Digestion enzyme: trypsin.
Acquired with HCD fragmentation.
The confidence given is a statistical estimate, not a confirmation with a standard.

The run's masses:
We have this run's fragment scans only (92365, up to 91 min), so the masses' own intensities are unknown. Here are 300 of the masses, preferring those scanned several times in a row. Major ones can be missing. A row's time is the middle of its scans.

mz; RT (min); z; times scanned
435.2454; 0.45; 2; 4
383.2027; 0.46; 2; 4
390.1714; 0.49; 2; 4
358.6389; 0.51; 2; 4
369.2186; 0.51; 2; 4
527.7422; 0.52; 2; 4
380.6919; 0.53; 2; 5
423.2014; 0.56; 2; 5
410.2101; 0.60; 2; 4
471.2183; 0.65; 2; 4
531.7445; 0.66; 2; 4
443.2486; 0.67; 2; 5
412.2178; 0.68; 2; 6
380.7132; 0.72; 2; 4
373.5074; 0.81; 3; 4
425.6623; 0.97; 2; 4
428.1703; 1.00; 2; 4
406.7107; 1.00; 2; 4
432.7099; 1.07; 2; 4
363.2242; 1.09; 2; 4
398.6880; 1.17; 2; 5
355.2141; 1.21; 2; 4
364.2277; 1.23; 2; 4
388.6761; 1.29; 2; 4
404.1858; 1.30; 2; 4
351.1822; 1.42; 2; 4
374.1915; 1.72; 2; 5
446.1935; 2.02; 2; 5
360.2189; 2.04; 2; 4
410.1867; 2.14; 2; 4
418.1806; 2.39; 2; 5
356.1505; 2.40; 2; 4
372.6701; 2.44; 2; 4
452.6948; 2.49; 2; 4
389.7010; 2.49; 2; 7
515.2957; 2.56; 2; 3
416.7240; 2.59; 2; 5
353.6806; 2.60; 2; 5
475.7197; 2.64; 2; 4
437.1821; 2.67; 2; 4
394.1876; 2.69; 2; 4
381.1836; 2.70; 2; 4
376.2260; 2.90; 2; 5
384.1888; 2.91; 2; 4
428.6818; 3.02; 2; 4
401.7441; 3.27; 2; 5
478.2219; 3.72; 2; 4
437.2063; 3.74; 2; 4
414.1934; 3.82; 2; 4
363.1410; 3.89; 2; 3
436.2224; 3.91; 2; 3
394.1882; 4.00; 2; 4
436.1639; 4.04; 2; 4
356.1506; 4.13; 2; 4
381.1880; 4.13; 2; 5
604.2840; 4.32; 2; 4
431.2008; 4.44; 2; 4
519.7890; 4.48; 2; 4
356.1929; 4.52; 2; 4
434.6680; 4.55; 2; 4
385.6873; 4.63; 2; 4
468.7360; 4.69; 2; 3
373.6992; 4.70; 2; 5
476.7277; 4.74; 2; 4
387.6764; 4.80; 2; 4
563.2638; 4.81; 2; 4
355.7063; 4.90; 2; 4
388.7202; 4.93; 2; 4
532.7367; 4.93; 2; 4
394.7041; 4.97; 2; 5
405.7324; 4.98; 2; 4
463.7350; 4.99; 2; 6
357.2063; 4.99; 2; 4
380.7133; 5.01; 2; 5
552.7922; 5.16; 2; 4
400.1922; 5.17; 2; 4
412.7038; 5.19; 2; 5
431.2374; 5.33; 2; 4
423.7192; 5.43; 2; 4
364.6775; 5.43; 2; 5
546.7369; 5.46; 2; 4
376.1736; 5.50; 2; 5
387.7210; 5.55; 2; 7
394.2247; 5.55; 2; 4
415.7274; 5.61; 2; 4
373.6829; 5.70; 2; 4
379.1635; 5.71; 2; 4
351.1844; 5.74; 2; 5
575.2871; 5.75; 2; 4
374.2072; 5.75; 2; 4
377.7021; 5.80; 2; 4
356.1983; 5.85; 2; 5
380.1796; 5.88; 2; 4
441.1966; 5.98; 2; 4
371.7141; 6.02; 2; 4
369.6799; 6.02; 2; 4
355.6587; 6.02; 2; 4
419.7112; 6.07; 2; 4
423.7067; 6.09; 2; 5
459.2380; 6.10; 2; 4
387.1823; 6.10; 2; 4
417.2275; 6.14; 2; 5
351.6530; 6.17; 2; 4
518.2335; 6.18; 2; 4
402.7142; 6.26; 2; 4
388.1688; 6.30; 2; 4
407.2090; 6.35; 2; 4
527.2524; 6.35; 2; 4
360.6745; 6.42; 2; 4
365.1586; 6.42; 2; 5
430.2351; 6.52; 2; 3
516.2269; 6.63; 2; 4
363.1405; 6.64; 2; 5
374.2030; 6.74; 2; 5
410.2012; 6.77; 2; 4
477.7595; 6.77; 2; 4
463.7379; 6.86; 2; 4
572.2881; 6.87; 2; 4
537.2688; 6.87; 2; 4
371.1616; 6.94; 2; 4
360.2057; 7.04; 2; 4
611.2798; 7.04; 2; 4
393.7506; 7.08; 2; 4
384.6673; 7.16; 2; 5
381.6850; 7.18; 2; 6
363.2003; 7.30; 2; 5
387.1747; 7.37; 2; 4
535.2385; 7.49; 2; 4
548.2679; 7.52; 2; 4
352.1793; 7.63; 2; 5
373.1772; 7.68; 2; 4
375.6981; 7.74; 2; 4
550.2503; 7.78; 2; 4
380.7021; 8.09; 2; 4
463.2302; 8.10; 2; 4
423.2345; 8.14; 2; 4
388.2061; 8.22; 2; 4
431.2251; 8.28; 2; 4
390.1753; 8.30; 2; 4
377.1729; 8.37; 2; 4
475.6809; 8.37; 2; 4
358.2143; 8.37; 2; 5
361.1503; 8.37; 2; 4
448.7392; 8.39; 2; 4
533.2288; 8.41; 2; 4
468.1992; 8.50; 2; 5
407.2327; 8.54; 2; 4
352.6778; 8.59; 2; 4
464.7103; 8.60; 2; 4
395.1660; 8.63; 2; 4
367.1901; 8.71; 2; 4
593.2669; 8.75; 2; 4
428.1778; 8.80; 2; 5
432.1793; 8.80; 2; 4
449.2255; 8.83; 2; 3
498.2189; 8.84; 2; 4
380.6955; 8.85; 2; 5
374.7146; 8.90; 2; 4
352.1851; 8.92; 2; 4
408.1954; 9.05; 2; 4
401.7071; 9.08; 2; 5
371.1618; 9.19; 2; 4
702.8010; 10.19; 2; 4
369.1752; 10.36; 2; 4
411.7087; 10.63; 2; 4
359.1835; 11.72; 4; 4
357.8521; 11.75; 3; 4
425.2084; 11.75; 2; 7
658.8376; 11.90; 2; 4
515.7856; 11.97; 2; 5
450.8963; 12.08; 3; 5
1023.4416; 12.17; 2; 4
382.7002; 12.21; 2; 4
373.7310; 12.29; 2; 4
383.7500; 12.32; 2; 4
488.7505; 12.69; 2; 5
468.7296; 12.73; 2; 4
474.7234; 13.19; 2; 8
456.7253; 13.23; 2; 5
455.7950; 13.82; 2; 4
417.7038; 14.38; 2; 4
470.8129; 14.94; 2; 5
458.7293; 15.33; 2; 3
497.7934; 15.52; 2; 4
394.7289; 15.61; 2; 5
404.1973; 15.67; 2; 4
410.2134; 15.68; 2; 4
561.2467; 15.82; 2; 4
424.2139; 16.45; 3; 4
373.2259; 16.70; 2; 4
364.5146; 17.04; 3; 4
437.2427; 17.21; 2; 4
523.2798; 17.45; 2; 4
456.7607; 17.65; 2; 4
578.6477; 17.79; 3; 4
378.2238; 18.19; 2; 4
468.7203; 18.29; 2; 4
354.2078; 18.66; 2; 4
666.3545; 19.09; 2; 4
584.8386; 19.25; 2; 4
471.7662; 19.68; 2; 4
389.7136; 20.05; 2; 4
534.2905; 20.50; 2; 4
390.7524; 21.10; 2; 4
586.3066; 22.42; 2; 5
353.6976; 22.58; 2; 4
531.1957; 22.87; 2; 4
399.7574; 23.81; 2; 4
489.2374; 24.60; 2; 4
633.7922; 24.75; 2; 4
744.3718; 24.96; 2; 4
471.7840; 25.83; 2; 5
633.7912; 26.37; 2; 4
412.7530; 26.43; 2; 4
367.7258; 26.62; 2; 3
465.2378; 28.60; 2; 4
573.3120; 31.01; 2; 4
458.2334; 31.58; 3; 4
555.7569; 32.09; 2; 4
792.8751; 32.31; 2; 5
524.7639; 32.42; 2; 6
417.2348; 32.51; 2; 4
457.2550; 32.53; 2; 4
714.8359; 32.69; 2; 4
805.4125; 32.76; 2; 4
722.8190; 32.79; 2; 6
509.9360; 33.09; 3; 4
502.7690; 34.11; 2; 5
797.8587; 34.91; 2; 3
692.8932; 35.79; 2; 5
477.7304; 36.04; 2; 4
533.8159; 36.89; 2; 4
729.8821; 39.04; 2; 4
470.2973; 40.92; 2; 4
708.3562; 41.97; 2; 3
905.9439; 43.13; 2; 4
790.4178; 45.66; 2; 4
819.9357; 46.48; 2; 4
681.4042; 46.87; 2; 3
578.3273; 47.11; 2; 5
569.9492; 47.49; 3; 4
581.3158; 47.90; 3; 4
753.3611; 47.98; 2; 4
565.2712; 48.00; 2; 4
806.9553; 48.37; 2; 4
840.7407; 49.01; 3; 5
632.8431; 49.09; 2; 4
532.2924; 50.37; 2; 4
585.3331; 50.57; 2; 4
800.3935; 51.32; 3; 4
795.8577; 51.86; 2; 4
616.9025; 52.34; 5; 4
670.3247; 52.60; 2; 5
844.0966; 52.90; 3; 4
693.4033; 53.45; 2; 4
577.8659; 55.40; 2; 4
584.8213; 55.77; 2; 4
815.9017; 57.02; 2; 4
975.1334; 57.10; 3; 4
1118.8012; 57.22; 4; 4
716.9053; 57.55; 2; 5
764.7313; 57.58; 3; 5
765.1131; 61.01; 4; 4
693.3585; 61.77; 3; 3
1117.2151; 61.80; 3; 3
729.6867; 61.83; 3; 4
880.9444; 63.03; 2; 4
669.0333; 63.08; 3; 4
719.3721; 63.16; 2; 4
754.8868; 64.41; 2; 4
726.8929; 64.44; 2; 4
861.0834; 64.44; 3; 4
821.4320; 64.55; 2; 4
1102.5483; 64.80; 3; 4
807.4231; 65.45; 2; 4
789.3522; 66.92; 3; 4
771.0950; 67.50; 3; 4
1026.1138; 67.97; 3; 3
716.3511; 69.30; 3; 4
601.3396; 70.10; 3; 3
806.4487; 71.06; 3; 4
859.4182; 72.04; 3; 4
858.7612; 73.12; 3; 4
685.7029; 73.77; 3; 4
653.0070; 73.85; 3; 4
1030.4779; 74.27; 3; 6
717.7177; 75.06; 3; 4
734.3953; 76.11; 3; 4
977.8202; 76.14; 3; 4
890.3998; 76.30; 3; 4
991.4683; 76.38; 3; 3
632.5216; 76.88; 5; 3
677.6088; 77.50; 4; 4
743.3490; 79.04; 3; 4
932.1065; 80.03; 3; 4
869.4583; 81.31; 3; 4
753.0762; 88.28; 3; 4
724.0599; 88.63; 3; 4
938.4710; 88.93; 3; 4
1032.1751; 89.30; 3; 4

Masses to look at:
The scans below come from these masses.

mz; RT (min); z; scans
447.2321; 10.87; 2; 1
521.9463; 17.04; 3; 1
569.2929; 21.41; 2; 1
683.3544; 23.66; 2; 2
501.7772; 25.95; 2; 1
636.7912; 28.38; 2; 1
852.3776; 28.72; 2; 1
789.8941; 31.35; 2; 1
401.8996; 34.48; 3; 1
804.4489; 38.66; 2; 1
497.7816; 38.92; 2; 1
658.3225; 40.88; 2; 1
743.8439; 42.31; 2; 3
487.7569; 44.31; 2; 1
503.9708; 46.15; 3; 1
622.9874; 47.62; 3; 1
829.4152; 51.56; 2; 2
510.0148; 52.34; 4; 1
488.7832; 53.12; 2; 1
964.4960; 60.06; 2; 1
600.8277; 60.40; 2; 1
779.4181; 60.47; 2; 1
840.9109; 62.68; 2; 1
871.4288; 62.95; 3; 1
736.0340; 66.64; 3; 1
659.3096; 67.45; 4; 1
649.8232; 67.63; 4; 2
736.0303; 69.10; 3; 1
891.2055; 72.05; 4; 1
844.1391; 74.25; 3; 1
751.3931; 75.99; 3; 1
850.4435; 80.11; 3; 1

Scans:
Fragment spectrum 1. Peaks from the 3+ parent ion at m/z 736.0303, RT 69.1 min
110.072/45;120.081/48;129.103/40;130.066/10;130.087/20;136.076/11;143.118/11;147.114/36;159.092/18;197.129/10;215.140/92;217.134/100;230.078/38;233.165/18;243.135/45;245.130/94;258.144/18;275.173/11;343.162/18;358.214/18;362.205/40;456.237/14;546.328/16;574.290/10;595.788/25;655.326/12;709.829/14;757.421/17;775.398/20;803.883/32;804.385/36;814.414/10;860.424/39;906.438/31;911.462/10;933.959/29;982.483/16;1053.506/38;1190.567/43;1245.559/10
Fragment matches:
147.114: y1 +K
275.173: y2 +Q
362.205: y3 +S
546.328: y5 +AI
775.398: y7 +ND
906.438: y8 +M
1053.506: y9 +F
1190.567: y10 +H
595.788: y10^2
803.883: y14^2
860.424: y15^2 +I
933.959: y16^2 +F
982.483: y17^2 +P
655.326: y17^3
243.135: b2 +LE
129.103: y1-H2O
130.087: y1-NH3
258.144: y2-NH3
215.140: a2
217.134: int PF-CO
230.078: int ND
245.130: int PF
358.214: int PFI
574.290: int PFITD
110.072: Imm-H
120.081: Imm-F
804.385: y14^2 iso1
First choice: LEPFITDTVHFMNDAISQK
Match confidence: 0.99
Also possible: none close

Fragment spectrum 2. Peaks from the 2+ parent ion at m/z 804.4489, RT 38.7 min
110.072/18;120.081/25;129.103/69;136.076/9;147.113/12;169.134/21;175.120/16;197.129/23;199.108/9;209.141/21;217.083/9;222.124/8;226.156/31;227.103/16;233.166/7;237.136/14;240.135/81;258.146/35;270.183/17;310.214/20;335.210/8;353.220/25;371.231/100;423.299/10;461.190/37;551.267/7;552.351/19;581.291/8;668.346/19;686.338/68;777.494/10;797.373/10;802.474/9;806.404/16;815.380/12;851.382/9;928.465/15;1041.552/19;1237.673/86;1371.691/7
Fragment matches:
461.190: y4
686.338: y6 +PK
815.380: y7 +E
928.465: y8 +L
1041.552: y9 +L
1237.673: y11 +PV
258.146: b2 +EK
371.231: b3 +I
217.083: y2-H2O
797.373: y7-H2O
240.135: b2-H2O
353.220: b3-H2O
169.134: int PV-CO
197.129: int PV
199.108: int EP-CO
226.156: int PK
227.103: int EP
310.214: int IPV
423.299: int IPVL
581.291: int PKPEE
First choice: EKIPVLLEPKPEES
Match confidence: 0.99
Also possible: none close

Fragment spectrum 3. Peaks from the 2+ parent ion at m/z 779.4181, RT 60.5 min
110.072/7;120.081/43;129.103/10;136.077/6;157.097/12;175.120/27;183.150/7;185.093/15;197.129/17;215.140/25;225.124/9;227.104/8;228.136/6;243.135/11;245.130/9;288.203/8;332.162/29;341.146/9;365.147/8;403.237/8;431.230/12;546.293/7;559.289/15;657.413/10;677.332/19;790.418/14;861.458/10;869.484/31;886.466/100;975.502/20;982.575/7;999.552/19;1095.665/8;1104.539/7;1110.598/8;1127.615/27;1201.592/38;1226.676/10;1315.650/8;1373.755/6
Fragment matches:
175.120: y1 +R
886.466: y8
999.552: y9 +I
1127.615: y10 +Q
1226.676: y11 +V
1373.755: y12 +F
185.093: b2 +SP
332.162: b3 +F
431.230: b4 +V
559.289: b5 +Q
157.097: a2
403.237: a4
228.136: int VQ
245.130: int PF
120.081: Imm-F
First choice: SPFVQIPLGVTEDR
Match confidence: 0.90
Also possible: none close

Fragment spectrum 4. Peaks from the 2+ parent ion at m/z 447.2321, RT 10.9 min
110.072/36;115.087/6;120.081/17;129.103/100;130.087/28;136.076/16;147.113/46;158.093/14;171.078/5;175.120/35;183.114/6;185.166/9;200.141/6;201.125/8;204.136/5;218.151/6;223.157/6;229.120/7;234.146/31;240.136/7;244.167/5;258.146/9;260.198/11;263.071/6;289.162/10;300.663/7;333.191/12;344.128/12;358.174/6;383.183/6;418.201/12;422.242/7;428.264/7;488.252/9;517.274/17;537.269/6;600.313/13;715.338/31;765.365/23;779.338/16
Fragment matches:
147.113: y1 +K
422.242: y3 +FQ
537.269: y4 +D
765.365: y6 +PM
383.183: y6^2
129.103: y1-H2O
130.087: y1-NH3
258.146: y2-NH3
344.128: int PMD
120.081: Imm-F
First choice: KPMDFQK
Match confidence: 0.99
Also possible: none close

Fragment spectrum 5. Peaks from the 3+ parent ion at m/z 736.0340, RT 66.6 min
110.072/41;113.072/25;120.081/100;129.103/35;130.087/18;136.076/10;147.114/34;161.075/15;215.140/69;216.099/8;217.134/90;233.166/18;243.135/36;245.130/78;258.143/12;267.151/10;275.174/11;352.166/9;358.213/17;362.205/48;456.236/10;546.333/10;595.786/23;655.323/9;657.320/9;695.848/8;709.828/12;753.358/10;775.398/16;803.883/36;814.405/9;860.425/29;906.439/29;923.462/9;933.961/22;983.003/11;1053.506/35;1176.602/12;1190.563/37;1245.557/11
The same precursor as scan 1, but 2 min earlier. The peaks in common include scan 1's y8, y9, y10, y10^2, y14^2, y15^2, y16^2 and y17^3.
Fragment matches:
147.114: y1 +K
275.174: y2 +Q
362.205: y3 +S
775.398: y7
906.439: y8 +M
1053.506: y9 +F
1190.563: y10 +H
595.786: y10^2
695.848: y12^2 +TV
753.358: y13^2 +D
803.883: y14^2 +T
860.425: y15^2 +I
933.961: y16^2 +F
655.323: y17^3 +P
243.135: b2 +LE
129.103: y1-H2O
130.087: y1-NH3
258.143: y2-NH3
215.140: a2
216.099: int SQ
217.134: int PF-CO
245.130: int PF
358.213: int PFI
110.072: Imm-H
120.081: Imm-F
First choice: LEPFITDTVHFMNDAISQK
Match confidence: 0.99
Also possible: none close

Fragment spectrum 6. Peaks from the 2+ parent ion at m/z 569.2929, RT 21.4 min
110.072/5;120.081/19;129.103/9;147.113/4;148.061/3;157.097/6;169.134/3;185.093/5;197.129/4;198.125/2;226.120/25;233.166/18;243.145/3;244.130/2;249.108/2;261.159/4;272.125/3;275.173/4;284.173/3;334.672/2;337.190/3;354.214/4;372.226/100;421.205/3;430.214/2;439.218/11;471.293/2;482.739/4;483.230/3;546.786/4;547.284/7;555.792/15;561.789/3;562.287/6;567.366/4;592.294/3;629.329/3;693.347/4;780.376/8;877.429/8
Fragment matches:
148.061: y1 +E
249.108: y2 +T
592.294: y5 +TNK
693.347: y6 +T
780.376: y7 +S
877.429: y8 +P
439.218: y8^2
261.159: b2 +LF
430.214: y8-H2O^2
629.329: b6-H2O
233.166: a2
120.081: Imm-F
First choice: LFPSTTNKTE
Match confidence: 0.99
Also possible: none close

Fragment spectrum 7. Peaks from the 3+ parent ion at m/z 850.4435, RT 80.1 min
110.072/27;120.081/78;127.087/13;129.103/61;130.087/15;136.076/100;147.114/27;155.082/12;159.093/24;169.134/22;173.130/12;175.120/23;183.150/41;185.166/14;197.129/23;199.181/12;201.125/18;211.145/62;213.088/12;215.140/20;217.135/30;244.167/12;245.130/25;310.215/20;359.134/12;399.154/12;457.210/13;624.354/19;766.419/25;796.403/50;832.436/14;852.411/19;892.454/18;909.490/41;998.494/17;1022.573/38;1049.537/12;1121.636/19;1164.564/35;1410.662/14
Fragment matches:
147.114: y1 +K
624.354: y4 +WYK
796.403: y6 +GD
909.490: y7 +I
1022.573: y8 +L
1121.636: y9 +V
892.454: y15^2
998.494: y17^2 +PD
211.145: b2 +IP
310.215: b3 +V
766.419: b7
1049.537: b10 +PAD
1164.564: b11 +D
129.103: y1-H2O
130.087: y1-NH3
1410.662: b13-H2O
183.150: a2
169.134: int PV-CO
173.130: int TV-CO
197.129: int PV
201.125: int TV
213.088: int PD
217.135: int PF-CO
245.130: int PF
399.154: int DPAD
457.210: int PFPD
120.081: Imm-F
136.076: Imm-Y
159.093: Imm-W
First choice: IPVPFPDPADDYTVLIGDWYKK
Match confidence: 0.90
Also possible: none close

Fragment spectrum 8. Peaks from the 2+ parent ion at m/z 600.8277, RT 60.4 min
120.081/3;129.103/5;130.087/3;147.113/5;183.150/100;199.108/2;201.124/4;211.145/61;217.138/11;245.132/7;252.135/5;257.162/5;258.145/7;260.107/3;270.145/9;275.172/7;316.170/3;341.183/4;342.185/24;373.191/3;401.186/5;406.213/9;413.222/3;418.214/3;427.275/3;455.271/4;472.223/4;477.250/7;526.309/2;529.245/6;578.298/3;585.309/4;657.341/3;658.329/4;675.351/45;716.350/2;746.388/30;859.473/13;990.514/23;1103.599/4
Fragment matches:
147.113: y1 +K
275.172: y2 +Q
406.213: y3 +M
477.250: y4 +A
578.298: y5 +T
675.351: y6 +P
746.388: y7 +A
859.473: y8 +I
990.514: y9 +M
1103.599: y10 +I
211.145: b2 +PI
342.185: b3 +M
455.271: b4 +I
526.309: b5 +A
129.103: y1-H2O
130.087: y1-NH3
257.162: y2-H2O
258.145: y2-NH3
657.341: y6-H2O
658.329: y6-NH3
183.150: a2
427.275: a4
199.108: int PT
217.138: int IM-CO
245.132: int IM
252.135: int APT-H2O
260.107: int MQ
270.145: int APT
316.170: int MIA
341.183: int APTA
401.186: int PTAM
413.222: int MIAP
529.245: int PTAMQ
First choice: PIMIAPTAMQK
Match confidence: 0.99
Also possible: none close

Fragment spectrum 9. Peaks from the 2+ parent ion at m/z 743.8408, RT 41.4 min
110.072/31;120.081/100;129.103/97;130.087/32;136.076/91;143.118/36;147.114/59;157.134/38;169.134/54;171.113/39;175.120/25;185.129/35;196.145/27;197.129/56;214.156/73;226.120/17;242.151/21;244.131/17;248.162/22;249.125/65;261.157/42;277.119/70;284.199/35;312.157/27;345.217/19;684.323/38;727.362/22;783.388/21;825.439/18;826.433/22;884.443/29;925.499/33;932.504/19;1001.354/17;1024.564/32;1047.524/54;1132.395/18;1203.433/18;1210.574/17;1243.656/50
Fragment matches:
147.114: y1 +K
248.162: y2 +T
684.323: y6
783.388: y7 +V
884.443: y8 +T
1210.574: y10 +YY
277.119: b2 +FE
129.103: y1-H2O
130.087: y1-NH3
249.125: a2
120.081: Imm-F
136.076: Imm-Y
First choice: FEYYTVGTYDTK
Match confidence: 0.99
Also possible: none close

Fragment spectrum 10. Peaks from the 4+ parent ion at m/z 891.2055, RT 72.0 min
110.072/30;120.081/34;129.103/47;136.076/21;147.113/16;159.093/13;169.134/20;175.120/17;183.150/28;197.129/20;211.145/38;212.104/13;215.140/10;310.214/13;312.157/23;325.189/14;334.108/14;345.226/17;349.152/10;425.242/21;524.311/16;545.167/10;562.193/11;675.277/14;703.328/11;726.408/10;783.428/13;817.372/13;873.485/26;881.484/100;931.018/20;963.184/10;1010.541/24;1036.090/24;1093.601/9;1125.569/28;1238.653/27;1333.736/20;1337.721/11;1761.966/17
Fragment matches:
175.120: y1 +R
345.226: y3 +VA
873.485: y8
1010.541: y9 +H
1125.569: y10 +D
1238.653: y11 +I
1337.721: y12 +V
783.428: y14^2 +DL
1761.966: y16 +PV
881.484: y16^2
931.018: y17^2 +V
1036.090: y19^2 +PL
963.184: y27^3
334.108: b3 +DAM(ox)
562.193: b5 +NN
675.277: b6 +L
545.167: b5-NH3
169.134: int VP-CO
183.150: int PL-CO
197.129: int VP
211.145: int PL
212.104: int NP
310.214: int PLV
312.157: int PVD
325.189: int INP
425.242: int PVDL
524.311: int PVDLV
110.072: Imm-H
First choice: DAM(ox)NNLGSDSDKINPLVPVDLVIDHSVQVDVAR
Match confidence: 0.90
Also possible: none close

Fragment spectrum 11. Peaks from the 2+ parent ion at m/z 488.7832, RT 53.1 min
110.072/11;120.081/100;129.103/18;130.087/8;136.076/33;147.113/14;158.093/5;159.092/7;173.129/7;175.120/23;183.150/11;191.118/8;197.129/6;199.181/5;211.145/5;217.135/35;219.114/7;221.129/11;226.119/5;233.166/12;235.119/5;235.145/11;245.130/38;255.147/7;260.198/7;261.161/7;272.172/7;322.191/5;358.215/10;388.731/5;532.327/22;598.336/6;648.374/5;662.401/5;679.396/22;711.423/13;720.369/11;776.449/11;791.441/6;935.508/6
Fragment matches:
175.120: y1 +R
272.172: y2 +P
532.327: y4 +FI
679.396: y5 +F
776.449: y6 +P
388.731: y6^2
158.093: y1-NH3
255.147: y2-NH3
173.129: a2
358.215: int FIP
120.081: Imm-F
First choice: LSPFFIPR
Match confidence: 0.99
Also possible: none close

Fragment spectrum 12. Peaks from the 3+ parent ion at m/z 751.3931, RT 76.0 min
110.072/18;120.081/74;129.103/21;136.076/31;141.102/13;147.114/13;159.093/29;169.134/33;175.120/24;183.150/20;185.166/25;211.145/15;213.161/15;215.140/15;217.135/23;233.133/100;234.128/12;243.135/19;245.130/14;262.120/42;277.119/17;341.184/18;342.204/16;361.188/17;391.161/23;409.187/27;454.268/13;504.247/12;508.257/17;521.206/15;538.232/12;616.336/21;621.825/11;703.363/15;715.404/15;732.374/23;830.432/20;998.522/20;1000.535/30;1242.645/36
Fragment matches:
147.114: y1 +K
616.336: y6
715.404: y7 +V
830.432: y8 +D
1000.535: y10 +GL
213.161: b2 +IV
129.103: y1-H2O
185.166: a2
159.093: Imm-W
First choice: IVPATAIPDGWMGLDVGPDSIK
Match confidence: 0.90
Also possible: none close

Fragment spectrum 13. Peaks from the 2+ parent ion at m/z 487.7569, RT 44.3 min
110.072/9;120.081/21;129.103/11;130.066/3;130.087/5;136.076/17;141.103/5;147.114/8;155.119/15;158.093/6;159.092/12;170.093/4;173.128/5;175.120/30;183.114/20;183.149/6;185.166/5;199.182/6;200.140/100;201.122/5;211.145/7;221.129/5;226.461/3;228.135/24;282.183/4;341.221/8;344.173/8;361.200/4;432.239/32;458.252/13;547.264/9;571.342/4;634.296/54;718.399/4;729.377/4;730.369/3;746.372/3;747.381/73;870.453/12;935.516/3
Fragment matches:
175.120: y1 +R
361.200: y2 +W
432.239: y3 +A
547.264: y4 +D
634.296: y5 +S
747.381: y6 +L
228.135: b2 +NL
341.221: b3 +L
158.093: y1-NH3
344.173: y2-NH3
729.377: y6-H2O
200.140: a2
173.128: int LS-CO
183.114: int LS-H2O
201.122: int LS
159.092: Imm-W
First choice: NLLSDAWR
Match confidence: 0.99
Also possible: none close

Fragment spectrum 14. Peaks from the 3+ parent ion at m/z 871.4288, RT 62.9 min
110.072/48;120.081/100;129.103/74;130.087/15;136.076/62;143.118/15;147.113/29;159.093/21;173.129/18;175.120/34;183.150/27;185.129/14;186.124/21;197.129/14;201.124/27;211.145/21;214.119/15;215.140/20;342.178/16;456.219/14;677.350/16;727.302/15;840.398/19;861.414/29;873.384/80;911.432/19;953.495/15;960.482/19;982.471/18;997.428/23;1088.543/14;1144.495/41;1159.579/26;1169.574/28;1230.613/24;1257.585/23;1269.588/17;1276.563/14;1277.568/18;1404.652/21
Fragment matches:
147.113: y1 +K
861.414: y7
960.482: y8 +V
1088.543: y9 +Q
1159.579: y10 +A
1230.613: y11 +A
840.398: b7
911.432: b8 +A
456.219: b8^2
982.471: b9 +A
1269.588: b12 +SEA
129.103: y1-H2O
130.087: y1-NH3
201.124: y2-NH3
110.072: Imm-H
120.081: Imm-F
First choice: VHDDM(ox)LLAASEALAAQVTEEHFAK
Match confidence: 0.90
Also possible: none close

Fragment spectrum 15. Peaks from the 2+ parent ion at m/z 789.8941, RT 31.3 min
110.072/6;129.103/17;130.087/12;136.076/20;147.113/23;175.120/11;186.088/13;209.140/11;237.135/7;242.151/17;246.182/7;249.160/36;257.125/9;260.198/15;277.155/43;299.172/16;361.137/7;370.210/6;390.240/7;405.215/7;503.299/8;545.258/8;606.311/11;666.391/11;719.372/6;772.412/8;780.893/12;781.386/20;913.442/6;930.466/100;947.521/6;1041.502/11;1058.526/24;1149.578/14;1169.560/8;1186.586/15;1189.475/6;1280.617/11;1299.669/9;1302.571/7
Fragment matches:
147.113: y1 +K
260.198: y2 +L
947.521: y8
1149.578: y10 +SD
1280.617: y11 +M
186.088: b2 +QG
299.172: b3 +L
129.103: y1-H2O
130.087: y1-NH3
1189.475: b11-NH3
1302.571: b12-NH3
780.893: precursor-H2O^2
781.386: precursor-NH3^2
First choice: QGLMSDSDRDTILK
Match confidence: 0.45
Also possible: QGLMSDSDRDTIIK - 0.45
I/L variants: identical fragment masses.
Probably mixed in: IYLQQPNSESQLR (2+), giving y1 175.120, b2 277.155, b3 390.240, y4 503.299, y6 719.372, y8 930.466, y9 1058.526, y10 1186.586, y11 1299.669

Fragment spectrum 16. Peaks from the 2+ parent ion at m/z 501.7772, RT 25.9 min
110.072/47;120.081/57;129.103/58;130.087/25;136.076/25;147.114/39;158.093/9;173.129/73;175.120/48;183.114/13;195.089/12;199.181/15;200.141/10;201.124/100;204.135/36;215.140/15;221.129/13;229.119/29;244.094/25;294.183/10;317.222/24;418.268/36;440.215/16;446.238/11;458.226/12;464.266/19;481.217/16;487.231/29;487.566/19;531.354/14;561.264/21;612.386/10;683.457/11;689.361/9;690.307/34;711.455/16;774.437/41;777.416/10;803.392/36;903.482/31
Fragment matches:
147.114: y1 +K
204.135: y2 +G
317.222: y3 +L
418.268: y4 +T
531.354: y5 +I
774.437: y7 +DQ
903.482: y8 +E
229.119: b2 +VE
129.103: y1-H2O
130.087: y1-NH3
201.124: a2
458.226: int DQIT
First choice: VEDQITLGK
Match confidence: 0.99
Also possible: none close
Probably mixed in: SLLEDEAAR (2+), giving y1 175.120, y4 446.238, y5 561.264, y6 690.307, y7 803.392

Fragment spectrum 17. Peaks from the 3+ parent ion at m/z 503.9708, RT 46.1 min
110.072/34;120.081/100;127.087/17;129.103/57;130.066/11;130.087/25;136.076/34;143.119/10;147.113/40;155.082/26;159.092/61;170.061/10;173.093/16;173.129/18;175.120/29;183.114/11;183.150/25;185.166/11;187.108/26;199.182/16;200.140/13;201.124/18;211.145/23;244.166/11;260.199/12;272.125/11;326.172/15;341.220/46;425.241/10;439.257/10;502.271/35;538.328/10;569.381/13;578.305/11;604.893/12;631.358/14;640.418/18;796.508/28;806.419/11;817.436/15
Fragment matches:
147.113: y1 +K
631.358: y7
817.436: y8 +W
129.103: y1-H2O
130.087: y1-NH3
187.108: y2-NH3
159.092: Imm-W
First choice: VPLILGVWGGKGQGK at M+1
Match confidence: 0.60
Also possible: another sequence or form - 0.40

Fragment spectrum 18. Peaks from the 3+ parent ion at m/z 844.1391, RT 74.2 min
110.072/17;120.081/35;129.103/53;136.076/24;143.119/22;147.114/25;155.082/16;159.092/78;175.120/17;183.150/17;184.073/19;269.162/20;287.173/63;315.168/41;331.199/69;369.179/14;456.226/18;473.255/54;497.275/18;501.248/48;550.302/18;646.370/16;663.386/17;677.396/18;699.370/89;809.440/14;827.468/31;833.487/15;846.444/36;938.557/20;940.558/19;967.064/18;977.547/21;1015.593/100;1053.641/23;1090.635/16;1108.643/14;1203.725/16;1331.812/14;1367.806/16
Fragment matches:
147.114: y1 +K
331.199: y3 +PS
699.370: y7
827.468: y8 +K
940.558: y9 +L
1053.641: y10 +L
1367.806: y13 +SNI
833.487: y16^2 +GQL
938.557: y18^2 +PL
967.064: y19^2 +G
1015.593: y20^2 +P
1108.643: y21^2 +W
315.168: b4
501.248: b5 +W
129.103: y1-H2O
184.073: b3-H2O
287.173: a4
473.255: a5
155.082: int PG
369.179: int PEAA
550.302: int PGPLGQ
159.092: Imm-W
First choice: GSGIWPGPLGQLSNILLKPEAAPSK
Match confidence: 0.99
Also possible: none close

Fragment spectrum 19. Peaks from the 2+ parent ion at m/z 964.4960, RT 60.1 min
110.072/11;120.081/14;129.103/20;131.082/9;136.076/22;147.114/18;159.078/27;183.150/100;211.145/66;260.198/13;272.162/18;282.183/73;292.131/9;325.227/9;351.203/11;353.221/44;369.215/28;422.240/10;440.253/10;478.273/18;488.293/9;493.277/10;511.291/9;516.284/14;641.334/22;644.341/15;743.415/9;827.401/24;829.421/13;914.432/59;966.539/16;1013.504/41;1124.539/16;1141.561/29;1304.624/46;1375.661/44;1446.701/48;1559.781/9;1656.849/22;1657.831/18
Fragment matches:
147.114: y1 +K
260.198: y2 +I
478.273: y4 +SM
641.334: y5 +Y
827.401: y7 +GE
914.432: y8 +S
1013.504: y9 +V
1141.561: y10 +Q
1304.624: y11 +Y
1375.661: y12 +A
1446.701: y13 +A
1559.781: y14 +I
1656.849: y15 +P
159.078: b2 +SA
272.162: b3 +L
369.215: b4 +P
129.103: y1-H2O
1124.539: y10-NH3
351.203: b4-H2O
131.082: a2
183.150: int LP-CO
211.145: int LP
282.183: int ALP
292.131: int YQ
353.221: int PIAA
516.284: int PIAAY
644.341: int PIAAYQ
136.076: Imm-Y
First choice: SALPIAAYQVSGEYSMIK
Match confidence: 0.99
Also possible: none close

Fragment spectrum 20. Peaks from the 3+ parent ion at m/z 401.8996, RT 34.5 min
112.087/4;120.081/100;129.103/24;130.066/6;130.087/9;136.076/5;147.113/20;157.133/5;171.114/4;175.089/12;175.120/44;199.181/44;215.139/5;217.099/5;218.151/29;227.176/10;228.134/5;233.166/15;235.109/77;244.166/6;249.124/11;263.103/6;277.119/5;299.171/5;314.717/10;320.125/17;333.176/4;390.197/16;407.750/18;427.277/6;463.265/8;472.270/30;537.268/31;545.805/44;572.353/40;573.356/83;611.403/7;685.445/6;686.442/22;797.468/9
Fragment matches:
175.120: y1 +R
314.717: y5^2
407.750: y7^2 +GE
472.270: y8^2 +E
545.805: y9^2 +F
427.277: y3-NH3
611.403: y5-NH3
797.468: y7-NH3
463.265: y8-H2O^2
233.166: a2
112.087: Imm-R-NH3
120.081: Imm-F
First choice: IFEGEALLRR
Match confidence: 0.99
Also possible: none close

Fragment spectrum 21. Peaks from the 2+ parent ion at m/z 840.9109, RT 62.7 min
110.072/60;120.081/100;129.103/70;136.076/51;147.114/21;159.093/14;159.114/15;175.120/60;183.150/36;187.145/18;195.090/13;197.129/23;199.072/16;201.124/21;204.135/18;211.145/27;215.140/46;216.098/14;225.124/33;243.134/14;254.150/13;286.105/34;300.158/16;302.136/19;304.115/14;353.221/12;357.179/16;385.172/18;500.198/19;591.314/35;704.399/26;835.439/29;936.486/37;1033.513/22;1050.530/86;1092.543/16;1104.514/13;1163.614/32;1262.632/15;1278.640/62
Fragment matches:
175.120: y1 +R
591.314: y5
704.399: y6 +I
835.439: y7 +M
936.486: y8 +T
1050.530: y9 +N
1163.614: y10 +I
1278.640: y11 +D
304.115: b3 +ESS
1033.513: y9-NH3
199.072: b2-H2O
286.105: b3-H2O
385.172: b4-H2O
500.198: b5-H2O
201.124: int IS
216.098: int NT
302.136: int SVD
First choice: ESSVDINTMISESLR
Match confidence: 0.99
Also possible: none close

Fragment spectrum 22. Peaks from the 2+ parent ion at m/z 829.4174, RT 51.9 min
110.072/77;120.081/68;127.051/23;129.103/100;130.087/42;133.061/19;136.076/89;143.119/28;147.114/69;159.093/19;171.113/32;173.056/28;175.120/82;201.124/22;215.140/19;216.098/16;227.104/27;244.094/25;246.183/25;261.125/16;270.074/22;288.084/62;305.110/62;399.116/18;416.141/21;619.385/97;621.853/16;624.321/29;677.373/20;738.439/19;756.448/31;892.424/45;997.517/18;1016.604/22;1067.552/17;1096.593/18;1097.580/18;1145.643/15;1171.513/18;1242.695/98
Fragment matches:
147.114: y1 +K
246.183: y2 +V
619.385: y5 +PYL
756.448: y6 +H
1016.604: y8 +FI
1145.643: y9 +E
1242.695: y10 +P
621.853: y10^2
173.056: b2 +N(deam)G
288.084: b3 +D
416.141: b4 +Q
129.103: y1-H2O
130.087: y1-NH3
677.373: y11-NH3^2
270.074: b3-H2O
399.116: b4-NH3
216.098: int DQ-CO
227.104: int PE
244.094: int DQ
261.125: int PY
624.321: int PEFIH
110.072: Imm-H
120.081: Imm-F
136.076: Imm-Y
First choice: N(deam)GDQPEFIHPYLVK
Match confidence: 0.45
Also possible: N(deam)GDQPEFIHPYIVK - 0.45
I/L variants: identical fragment masses.

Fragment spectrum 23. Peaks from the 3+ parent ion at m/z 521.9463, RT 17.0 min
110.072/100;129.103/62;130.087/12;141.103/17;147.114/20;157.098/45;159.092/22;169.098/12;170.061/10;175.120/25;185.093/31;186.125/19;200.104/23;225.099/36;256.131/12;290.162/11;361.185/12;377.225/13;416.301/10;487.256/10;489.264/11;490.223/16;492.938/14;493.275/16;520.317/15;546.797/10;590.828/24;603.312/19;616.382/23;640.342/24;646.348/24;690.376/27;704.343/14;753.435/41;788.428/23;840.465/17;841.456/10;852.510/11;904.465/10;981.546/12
Fragment matches:
147.114: y1 +K
416.301: y3 +LR
616.382: y5 +AE
753.435: y6 +H
377.225: y6^2
852.510: y7 +V
981.546: y8 +E
590.828: y10^2 +AQ
690.376: y12^2 +AQ
492.938: y13^3 +P
185.093: b2 +SP
256.131: b3 +A
129.103: y1-H2O
130.087: y1-NH3
546.797: y9-NH3^2
646.348: y11-NH3^2
157.098: a2
141.103: int PA-CO
169.098: int PA
200.104: int AQ
110.072: Imm-H
493.275: y13^3 iso1
First choice: SPAQAQEVHAELRK
Match confidence: 0.99
Also possible: none close

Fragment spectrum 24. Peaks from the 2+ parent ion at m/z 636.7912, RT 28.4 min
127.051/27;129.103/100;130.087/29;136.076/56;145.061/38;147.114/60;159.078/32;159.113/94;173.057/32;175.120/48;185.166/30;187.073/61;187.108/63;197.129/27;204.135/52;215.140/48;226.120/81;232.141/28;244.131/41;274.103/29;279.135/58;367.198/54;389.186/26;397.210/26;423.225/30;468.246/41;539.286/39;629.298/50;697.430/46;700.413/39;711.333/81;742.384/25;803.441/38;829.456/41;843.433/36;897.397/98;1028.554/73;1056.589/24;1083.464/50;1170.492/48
Fragment matches:
147.114: y1 +K
397.210: y3 +SY
629.298: y5 +TM
742.384: y6 +I
843.433: y7 +T
173.057: b2 +GD
129.103: y1-H2O
130.087: y1-NH3
145.061: a2
274.103: a3
136.076: Imm-Y
First choice: GDEQTITMSYK
Match confidence: 0.99
Also possible: none close

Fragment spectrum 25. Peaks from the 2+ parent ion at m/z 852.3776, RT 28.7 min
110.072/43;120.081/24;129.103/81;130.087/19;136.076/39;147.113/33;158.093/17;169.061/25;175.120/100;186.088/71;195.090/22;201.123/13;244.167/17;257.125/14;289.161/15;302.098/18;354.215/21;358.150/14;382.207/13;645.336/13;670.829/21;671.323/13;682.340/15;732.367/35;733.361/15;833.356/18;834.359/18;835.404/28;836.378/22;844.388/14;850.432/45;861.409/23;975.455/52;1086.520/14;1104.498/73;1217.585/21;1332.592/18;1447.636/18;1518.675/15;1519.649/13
Fragment matches:
175.120: y1 +R
289.161: y2 +N
645.336: y5 +NEL
732.367: y6 +S
861.409: y7 +E
975.455: y8 +N
1104.498: y9 +E
1217.585: y10 +I
1447.636: y12 +DD
1518.675: y13 +A
186.088: b2 +GQ
257.125: b3 +A
844.388: y7-NH3
169.061: b2-NH3
158.093: a2
302.098: int ADD
First choice: GQADDIENESNELNR
Match confidence: 0.99
Also possible: none close

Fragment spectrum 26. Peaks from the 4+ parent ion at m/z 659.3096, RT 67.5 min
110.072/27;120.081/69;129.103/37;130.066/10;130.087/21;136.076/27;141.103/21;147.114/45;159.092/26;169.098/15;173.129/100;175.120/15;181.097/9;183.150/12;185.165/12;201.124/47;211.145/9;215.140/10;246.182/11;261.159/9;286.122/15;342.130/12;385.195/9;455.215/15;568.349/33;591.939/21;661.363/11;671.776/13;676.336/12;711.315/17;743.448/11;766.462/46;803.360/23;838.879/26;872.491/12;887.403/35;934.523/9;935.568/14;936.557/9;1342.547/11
Fragment matches: no assignments
First choice: unassigned

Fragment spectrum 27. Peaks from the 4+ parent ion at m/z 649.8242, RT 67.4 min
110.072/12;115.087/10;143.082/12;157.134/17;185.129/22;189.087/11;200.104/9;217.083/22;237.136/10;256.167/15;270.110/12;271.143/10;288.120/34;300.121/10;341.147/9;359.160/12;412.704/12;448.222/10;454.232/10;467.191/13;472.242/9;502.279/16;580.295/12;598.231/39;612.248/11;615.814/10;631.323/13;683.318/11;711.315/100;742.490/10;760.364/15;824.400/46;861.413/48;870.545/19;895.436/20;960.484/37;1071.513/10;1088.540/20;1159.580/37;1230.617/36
Relative to scan 14, this peptide measures about 16.00 Da lighter. The peaks in common include scan 14's y7, y8, y9, y10 and y11. Shifted by that mass, divided by the ion's charge: scan 14's b7 to 824.400, b8 to 895.436, b8^2 to 448.222.
Fragment matches:
502.279: y4
631.323: y5 +E
760.364: y6 +E
861.413: y7 +T
960.484: y8 +V
1088.540: y9 +Q
1159.580: y10 +A
580.295: y10^2
1230.617: y11 +A
615.814: y11^2
237.136: b2 +VH
467.191: b4 +DD
598.231: b5 +M
711.315: b6 +L
824.400: b7 +L
412.704: b7^2
895.436: b8 +A
448.222: b8^2
1071.513: y9-NH3
683.318: a6
115.087: int AA-CO
143.082: int AA
157.134: int LA-CO
185.129: int LA
189.087: int SE-CO
200.104: int AQ
217.083: int SE
256.167: int LAA
270.110: int ASE-H2O
271.143: int AAQ
288.120: int ASE
359.160: int AASE
110.072: Imm-H
First choice: VHDDMLLAASEALAAQVTEEHFAK
Match confidence: 0.99
Also possible: none close

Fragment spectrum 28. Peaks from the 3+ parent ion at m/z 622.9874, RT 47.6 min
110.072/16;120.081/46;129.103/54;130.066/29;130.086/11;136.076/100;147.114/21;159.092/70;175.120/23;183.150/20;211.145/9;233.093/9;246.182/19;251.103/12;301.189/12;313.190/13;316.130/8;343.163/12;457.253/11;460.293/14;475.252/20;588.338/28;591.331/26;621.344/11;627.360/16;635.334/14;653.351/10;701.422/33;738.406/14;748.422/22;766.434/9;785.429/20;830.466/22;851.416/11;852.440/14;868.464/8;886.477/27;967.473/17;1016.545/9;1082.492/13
Fragment matches:
147.114: y1 +K
246.182: y2 +V
475.252: y4 +ND
588.338: y5 +L
701.422: y6 +L
830.466: y7 +E
1016.545: y8 +W
851.416: b7
129.103: y1-H2O
130.086: y1-NH3
211.145: b2-NH3
316.130: int EW
343.163: int LND
136.076: Imm-Y
159.092: Imm-W
First choice: VKETTYEWELLNDVK
Match confidence: 0.99
Also possible: none close

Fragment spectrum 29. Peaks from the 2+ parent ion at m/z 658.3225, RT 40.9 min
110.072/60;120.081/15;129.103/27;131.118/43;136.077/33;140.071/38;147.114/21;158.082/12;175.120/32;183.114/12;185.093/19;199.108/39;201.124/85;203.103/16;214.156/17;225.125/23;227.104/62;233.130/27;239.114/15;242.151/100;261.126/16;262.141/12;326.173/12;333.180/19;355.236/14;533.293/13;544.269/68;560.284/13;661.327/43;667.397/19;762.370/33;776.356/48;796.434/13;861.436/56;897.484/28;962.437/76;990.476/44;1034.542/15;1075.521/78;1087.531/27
Fragment matches:
147.114: y1 +K
262.141: y2 +D
333.180: y3 +A
533.293: y5 +SI
762.370: y7 +ND
861.436: y8 +V
990.476: y9 +E
1087.531: y10 +P
544.269: y10^2
326.173: b3 +DLP
129.103: y1-H2O
201.124: a2
First choice: DLPEVNDSIADK
Match confidence: 0.99
Also possible: none close
Probably mixed in: LQIWDTAGQER (2+), giving y1 175.120, b2 242.151, b3 355.236, y5 560.284, y6 661.327, y7 776.356, y8 962.437, y9 1075.521

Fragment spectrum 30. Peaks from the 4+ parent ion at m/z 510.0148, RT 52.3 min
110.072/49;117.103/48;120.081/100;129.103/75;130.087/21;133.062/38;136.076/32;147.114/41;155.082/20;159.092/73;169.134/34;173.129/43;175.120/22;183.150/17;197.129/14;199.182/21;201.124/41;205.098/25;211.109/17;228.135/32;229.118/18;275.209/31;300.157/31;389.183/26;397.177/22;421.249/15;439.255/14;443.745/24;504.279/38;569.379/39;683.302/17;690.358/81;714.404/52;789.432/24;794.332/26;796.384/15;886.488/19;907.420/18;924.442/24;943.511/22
Fragment matches:
147.114: y1 +K
275.209: y2 +K
504.279: y4 +ND
690.358: y5 +W
789.432: y6 +V
886.488: y7 +P
443.745: y7^2
943.511: y8 +G
228.135: b2 +VQ
129.103: y1-H2O
130.087: y1-NH3
211.109: b2-NH3
300.157: int DLA
110.072: Imm-H
159.092: Imm-W
First choice: VQWMHIDLAGPVWNDKK
Match confidence: 0.99
Also possible: none close

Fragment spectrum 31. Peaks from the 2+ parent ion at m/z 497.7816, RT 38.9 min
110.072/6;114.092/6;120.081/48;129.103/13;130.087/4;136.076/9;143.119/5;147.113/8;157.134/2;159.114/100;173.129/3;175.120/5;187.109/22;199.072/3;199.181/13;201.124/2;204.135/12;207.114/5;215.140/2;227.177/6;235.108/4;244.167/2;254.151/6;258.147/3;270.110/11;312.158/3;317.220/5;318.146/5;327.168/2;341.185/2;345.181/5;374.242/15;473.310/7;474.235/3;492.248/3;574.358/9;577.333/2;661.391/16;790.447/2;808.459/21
Fragment matches:
147.113: y1 +K
204.135: y2 +G
317.220: y3 +I
374.242: y4 +G
473.310: y5 +V
574.358: y6 +T
661.391: y7 +S
808.459: y8 +F
187.109: b2 +SV
129.103: y1-H2O
130.087: y1-NH3
790.447: y8-H2O
159.114: a2
173.129: int TV-CO
201.124: int TV
207.114: int FS-CO
235.108: int FS
258.147: int TVG
345.181: int STVG
120.081: Imm-F
First choice: SVFSTVGIGK
Match confidence: 0.99
Also possible: none close

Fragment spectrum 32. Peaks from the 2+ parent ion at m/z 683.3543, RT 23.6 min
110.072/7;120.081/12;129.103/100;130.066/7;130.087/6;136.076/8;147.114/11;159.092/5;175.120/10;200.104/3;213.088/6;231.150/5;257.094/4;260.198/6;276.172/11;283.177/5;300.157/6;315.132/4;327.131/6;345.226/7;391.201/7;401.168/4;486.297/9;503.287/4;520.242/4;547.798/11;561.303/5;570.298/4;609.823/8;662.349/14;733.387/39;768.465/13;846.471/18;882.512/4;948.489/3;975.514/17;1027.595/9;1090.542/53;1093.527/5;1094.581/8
Fragment matches:
175.120: y1 +R
345.226: y3 +GI
561.303: y5 +SE
662.349: y6 +T
733.387: y7 +A
846.471: y8 +I
975.514: y9 +E
1090.542: y10 +D
609.823: y11^2 +K
276.172: b2 +FK
391.201: b3 +D
520.242: b4 +E
300.157: int EGI
120.081: Imm-F
First choice: FKDEIATSEGIR
Match confidence: 0.99
Also possible: none close

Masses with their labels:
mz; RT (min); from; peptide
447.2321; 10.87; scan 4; KPMDFQK
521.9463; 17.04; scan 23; SPAQAQEVHAELRK
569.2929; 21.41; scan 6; LFPSTTNKTE
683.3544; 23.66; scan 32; FKDEIATSEGIR
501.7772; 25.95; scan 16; VEDQITLGK
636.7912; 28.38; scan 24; GDEQTITMSYK
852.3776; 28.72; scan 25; GQADDIENESNELNR
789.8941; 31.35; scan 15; QGLMSDSDRDTILK (I or L uncertain)
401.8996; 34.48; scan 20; IFEGEALLRR
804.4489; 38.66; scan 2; EKIPVLLEPKPEES
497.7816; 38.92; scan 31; SVFSTVGIGK
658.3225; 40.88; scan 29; DLPEVNDSIADK
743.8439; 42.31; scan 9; FEYYTVGTYDTK
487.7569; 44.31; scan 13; NLLSDAWR
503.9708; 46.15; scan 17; VPLILGVWGGKGQGK at M+1 (uncertain)
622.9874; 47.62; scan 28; VKETTYEWELLNDVK
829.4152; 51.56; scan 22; N(deam)GDQPEFIHPYLVK (I or L uncertain)
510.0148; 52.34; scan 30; VQWMHIDLAGPVWNDKK
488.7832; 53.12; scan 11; LSPFFIPR
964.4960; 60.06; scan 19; SALPIAAYQVSGEYSMIK
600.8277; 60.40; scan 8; PIMIAPTAMQK
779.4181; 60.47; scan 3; SPFVQIPLGVTEDR
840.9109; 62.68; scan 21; ESSVDINTMISESLR
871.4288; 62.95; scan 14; VHDDM(ox)LLAASEALAAQVTEEHFAK
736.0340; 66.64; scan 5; LEPFITDTVHFMNDAISQK
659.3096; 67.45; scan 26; unlabelled
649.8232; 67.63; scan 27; VHDDMLLAASEALAAQVTEEHFAK
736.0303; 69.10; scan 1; LEPFITDTVHFMNDAISQK
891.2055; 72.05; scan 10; DAM(ox)NNLGSDSDKINPLVPVDLVIDHSVQVDVAR
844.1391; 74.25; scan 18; GSGIWPGPLGQLSNILLKPEAAPSK
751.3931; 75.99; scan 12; IVPATAIPDGWMGLDVGPDSIK
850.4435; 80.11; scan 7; IPVPFPDPADDYTVLIGDWYKK